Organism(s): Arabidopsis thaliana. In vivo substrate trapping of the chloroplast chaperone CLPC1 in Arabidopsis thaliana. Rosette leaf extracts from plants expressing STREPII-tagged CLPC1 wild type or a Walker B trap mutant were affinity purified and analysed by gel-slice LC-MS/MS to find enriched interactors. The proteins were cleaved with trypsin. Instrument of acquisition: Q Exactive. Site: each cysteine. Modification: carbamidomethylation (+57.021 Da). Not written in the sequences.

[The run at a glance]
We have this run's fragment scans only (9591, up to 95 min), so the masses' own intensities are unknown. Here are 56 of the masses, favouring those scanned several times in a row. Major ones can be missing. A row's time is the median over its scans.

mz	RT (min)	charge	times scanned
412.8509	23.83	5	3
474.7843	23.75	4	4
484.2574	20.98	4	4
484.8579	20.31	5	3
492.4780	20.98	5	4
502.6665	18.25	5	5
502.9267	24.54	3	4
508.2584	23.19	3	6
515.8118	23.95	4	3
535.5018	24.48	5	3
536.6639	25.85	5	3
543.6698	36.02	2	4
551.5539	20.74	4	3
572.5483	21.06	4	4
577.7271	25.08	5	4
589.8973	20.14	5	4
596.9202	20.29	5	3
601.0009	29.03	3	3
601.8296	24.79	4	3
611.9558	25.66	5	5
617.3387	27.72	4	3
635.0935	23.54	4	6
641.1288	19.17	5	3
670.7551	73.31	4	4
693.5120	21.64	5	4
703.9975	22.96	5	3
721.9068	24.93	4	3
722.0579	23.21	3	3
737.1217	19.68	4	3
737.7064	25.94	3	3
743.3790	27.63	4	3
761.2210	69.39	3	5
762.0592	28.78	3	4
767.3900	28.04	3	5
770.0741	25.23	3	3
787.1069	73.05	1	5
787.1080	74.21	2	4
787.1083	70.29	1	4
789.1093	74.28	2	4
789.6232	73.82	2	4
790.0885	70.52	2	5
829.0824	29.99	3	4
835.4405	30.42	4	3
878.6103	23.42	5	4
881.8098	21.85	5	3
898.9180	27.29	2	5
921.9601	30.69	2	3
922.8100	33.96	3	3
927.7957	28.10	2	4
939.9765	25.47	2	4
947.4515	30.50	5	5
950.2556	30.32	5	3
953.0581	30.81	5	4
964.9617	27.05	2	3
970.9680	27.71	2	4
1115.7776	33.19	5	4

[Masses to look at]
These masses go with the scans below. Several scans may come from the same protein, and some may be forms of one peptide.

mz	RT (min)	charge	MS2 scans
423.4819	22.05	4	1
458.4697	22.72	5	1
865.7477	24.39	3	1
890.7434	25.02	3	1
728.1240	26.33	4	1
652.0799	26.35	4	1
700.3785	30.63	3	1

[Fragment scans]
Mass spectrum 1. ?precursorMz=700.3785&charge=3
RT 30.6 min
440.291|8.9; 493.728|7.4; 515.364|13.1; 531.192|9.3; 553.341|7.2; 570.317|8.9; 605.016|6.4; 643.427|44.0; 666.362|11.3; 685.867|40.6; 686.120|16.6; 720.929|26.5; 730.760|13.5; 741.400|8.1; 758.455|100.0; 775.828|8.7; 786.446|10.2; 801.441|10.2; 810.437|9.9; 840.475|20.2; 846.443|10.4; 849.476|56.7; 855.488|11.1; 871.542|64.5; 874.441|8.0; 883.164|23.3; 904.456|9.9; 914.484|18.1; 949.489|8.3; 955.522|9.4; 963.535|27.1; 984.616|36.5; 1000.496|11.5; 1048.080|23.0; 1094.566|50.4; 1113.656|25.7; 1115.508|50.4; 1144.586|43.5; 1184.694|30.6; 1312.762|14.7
Annotation:
- 515.364: y4
- 643.427: y5 +Q
- 758.455: y6 +D
- 871.542: y7 +I
- 984.616: y8 +I
- 1113.656: y9 +E
- 1184.694: y10 +A
- 1312.762: y11 +Q
- 720.929: y12++ +K
- 849.476: y14++ +EQ
- 963.535: y16++ +DI
- 493.728: b8++
- 1115.508: b9 +E
- 840.475: y14-H2O++
Ranking:
1. (+42.01)-MDIEQKQAEIIDQLVKR	secure
Source protein: COP9 signalosome complex subunit 7 (CSN7, Q94JU3)

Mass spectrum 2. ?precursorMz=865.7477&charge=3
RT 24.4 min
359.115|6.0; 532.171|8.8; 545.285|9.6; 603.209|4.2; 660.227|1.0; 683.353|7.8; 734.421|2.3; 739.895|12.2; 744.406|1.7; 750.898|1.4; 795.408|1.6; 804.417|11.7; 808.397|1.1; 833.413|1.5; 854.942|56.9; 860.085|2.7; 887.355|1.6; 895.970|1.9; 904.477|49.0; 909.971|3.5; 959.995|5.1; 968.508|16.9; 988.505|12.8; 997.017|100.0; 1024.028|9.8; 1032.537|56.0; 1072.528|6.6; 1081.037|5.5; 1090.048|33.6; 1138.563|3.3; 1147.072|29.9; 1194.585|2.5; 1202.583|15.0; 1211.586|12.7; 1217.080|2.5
Annotation:
- 545.285: y9++
- 683.353: y11++ +YI
- 739.895: y12++ +L
- 804.417: y13++ +E
- 854.942: y14++ +T
- 904.477: y15++ +V
- 968.508: y16++ +Q
- 997.017: y17++ +G
- 1032.537: y18++ +A
- 1090.048: y19++ +D
- 1147.072: y20++ +N
- 1211.586: y21++ +E
- 532.171: b4
- 603.209: b5 +A
- 660.227: b6 +G
- 887.355: b8 +QV
- 1072.528: y9-NH3
- 795.408: y13-H2O++
- 895.970: y15-NH3++
- 959.995: y16-NH3++
- 988.505: y17-NH3++
- 1024.028: y18-NH3++
- 1081.037: y19-H2O++
- 1138.563: y20-NH3++
- 1202.583: y21-H2O++
Ranking:
1. (+42.01)-MENDAGQVTELYIPRKCSATNR	secure
Source protein: Small ribosomal subunit protein eS21z (RPS21B, Q9M337)

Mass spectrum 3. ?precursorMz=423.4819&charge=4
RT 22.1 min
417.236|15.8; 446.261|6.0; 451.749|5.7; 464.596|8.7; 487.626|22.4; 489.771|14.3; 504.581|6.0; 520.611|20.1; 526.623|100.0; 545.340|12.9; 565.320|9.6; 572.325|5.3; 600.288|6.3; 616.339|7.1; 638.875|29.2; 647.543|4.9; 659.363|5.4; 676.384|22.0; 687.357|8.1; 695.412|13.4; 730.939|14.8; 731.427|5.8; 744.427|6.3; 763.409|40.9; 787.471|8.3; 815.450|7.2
Annotation:
- 545.340: y4
- 676.384: y5 +M
- 763.409: y6 +S
- 446.261: y7++ +K
- 489.771: y8++ +S
- 464.596: y12+++
- 526.623: y13+++ +W
- 600.288: b5
- 659.363: y5-NH3
Ranking:
1. (+42.01)-AWRGSISKSMKELR	secure
Source protein: NADH dehydrogenase [ubiquinone] 1 alpha subcomplex subunit 2 (At5g47890, Q9FIJ2)

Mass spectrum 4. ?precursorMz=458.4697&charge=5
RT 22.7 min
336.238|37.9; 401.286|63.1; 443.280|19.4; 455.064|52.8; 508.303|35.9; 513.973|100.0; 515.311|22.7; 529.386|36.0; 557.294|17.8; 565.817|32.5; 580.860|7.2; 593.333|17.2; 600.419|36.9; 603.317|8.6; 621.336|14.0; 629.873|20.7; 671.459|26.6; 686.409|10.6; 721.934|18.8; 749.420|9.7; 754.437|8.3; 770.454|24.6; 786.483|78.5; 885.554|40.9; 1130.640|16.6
Annotation:
- 401.286: y3 +LIR
- 529.386: y4 +K
- 600.419: y5 +A
- 671.459: y6 +A
- 336.238: y6++
- 786.483: y7 +D
- 885.554: y8 +V
- 443.280: y8++
- 1130.640: y10 +NM
- 565.817: y10++
- 629.873: y11++ +K
- 686.409: y12++ +L
- 721.934: y13++ +A
- 770.454: y14++ +P
- 513.973: y14+++
- 621.336: b5
- 749.420: b6 +K
- 603.317: b5-H2O
- 593.333: a5
- 455.064: parent-NH3^5
Ranking:
1. KYTEVKPALKNMVDAAKLIR	secure
Source protein: 5-methyltetrahydropteroyltriglutamate--homocysteine methyltransferase 1 (MS1, O50008)

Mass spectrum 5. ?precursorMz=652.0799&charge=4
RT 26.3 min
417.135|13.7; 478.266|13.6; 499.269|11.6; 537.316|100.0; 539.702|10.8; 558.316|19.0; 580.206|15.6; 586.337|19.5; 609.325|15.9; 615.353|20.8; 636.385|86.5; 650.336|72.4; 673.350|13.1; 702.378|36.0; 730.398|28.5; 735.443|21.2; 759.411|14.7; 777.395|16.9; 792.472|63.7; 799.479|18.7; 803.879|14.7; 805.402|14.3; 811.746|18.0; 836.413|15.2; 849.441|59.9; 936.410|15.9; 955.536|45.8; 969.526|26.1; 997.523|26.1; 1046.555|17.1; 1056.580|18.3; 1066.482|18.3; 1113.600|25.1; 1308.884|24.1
Annotation:
- 537.316: y4
- 636.385: y5 +V
- 735.443: y6 +V
- 792.472: y7 +G
- 955.536: y8 +Y
- 478.266: y8++
- 1056.580: y9 +T
- 1113.600: y10 +G
- 650.336: y12++ +GE
- 730.398: y19+++
- 580.206: b4
- 936.410: b7 +EKV
Ranking:
1. (+42.01)-MDQYEKVEKIGEGTYGVVYKAR	probable
Source protein: Cyclin-dependent kinase A-1 (CDKA-1, P24100)

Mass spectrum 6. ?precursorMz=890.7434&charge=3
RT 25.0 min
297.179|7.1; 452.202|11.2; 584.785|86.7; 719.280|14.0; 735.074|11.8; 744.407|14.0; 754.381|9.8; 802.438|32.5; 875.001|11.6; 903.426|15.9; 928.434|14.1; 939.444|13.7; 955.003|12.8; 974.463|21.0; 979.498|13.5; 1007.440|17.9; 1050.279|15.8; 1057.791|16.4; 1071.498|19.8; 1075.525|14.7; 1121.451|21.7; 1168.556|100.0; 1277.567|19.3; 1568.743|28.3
Annotation:
- 903.426: y7
- 974.463: y8 +A
- 1071.498: y9 +P
- 1168.556: y10 +P
- 584.785: y10++
- 928.434: b8
- 1277.567: y22-NH3++
Ranking:
1. VHVPGCMFYGQPEPPAPCTCPLR	uncertain
Source protein: Protein LIGHT-DEPENDENT SHORT HYPOCOTYLS 10 (LSH10, Q9S7R3), if the peptide is right

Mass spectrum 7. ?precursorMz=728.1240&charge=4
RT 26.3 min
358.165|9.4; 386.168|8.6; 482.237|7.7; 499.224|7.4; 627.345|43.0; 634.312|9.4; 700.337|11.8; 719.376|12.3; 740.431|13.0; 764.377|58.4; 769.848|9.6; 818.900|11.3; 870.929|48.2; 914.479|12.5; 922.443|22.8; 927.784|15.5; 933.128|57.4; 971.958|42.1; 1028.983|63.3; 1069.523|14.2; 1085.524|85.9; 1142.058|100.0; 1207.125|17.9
Annotation:
- 700.337: y12++
- 764.377: y13++ +Q
- 870.929: y15++ +NV
- 971.958: y17++ +SD
- 1028.983: y18++ +N
- 1085.524: y19++ +I
- 627.345: b6
- 740.431: b7 +I
- 1142.058: b21++
- 386.168: internal-GDNV
Ranking:
1. IGDNVKIINSDNVQEAARETDGYFIK	probable
Source protein: Glucose-1-phosphate adenylyltransferase small subunit, chloroplastic (APS1, P55228)

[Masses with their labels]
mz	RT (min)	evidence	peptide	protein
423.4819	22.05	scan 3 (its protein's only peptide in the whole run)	(+42.01)-AWRGSISKSMKELR	At5g47890 (rests on one peptide)
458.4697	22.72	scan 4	KYTEVKPALKNMVDAAKLIR	MS1
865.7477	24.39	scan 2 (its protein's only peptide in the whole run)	(+42.01)-MENDAGQVTELYIPRKCSATNR	RPS21B (rests on one peptide)
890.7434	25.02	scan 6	VHVPGCMFYGQPEPPAPCTCPLR (uncertain)	LSH10, if the peptide is right
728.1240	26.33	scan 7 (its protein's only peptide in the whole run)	IGDNVKIINSDNVQEAARETDGYFIK	APS1 (rests on one peptide)
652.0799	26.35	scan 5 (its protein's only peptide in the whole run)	(+42.01)-MDQYEKVEKIGEGTYGVVYKAR	CDKA-1 (rests on one peptide)
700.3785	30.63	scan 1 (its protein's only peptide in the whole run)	(+42.01)-MDIEQKQAEIIDQLVKR	CSN7 (rests on one peptide)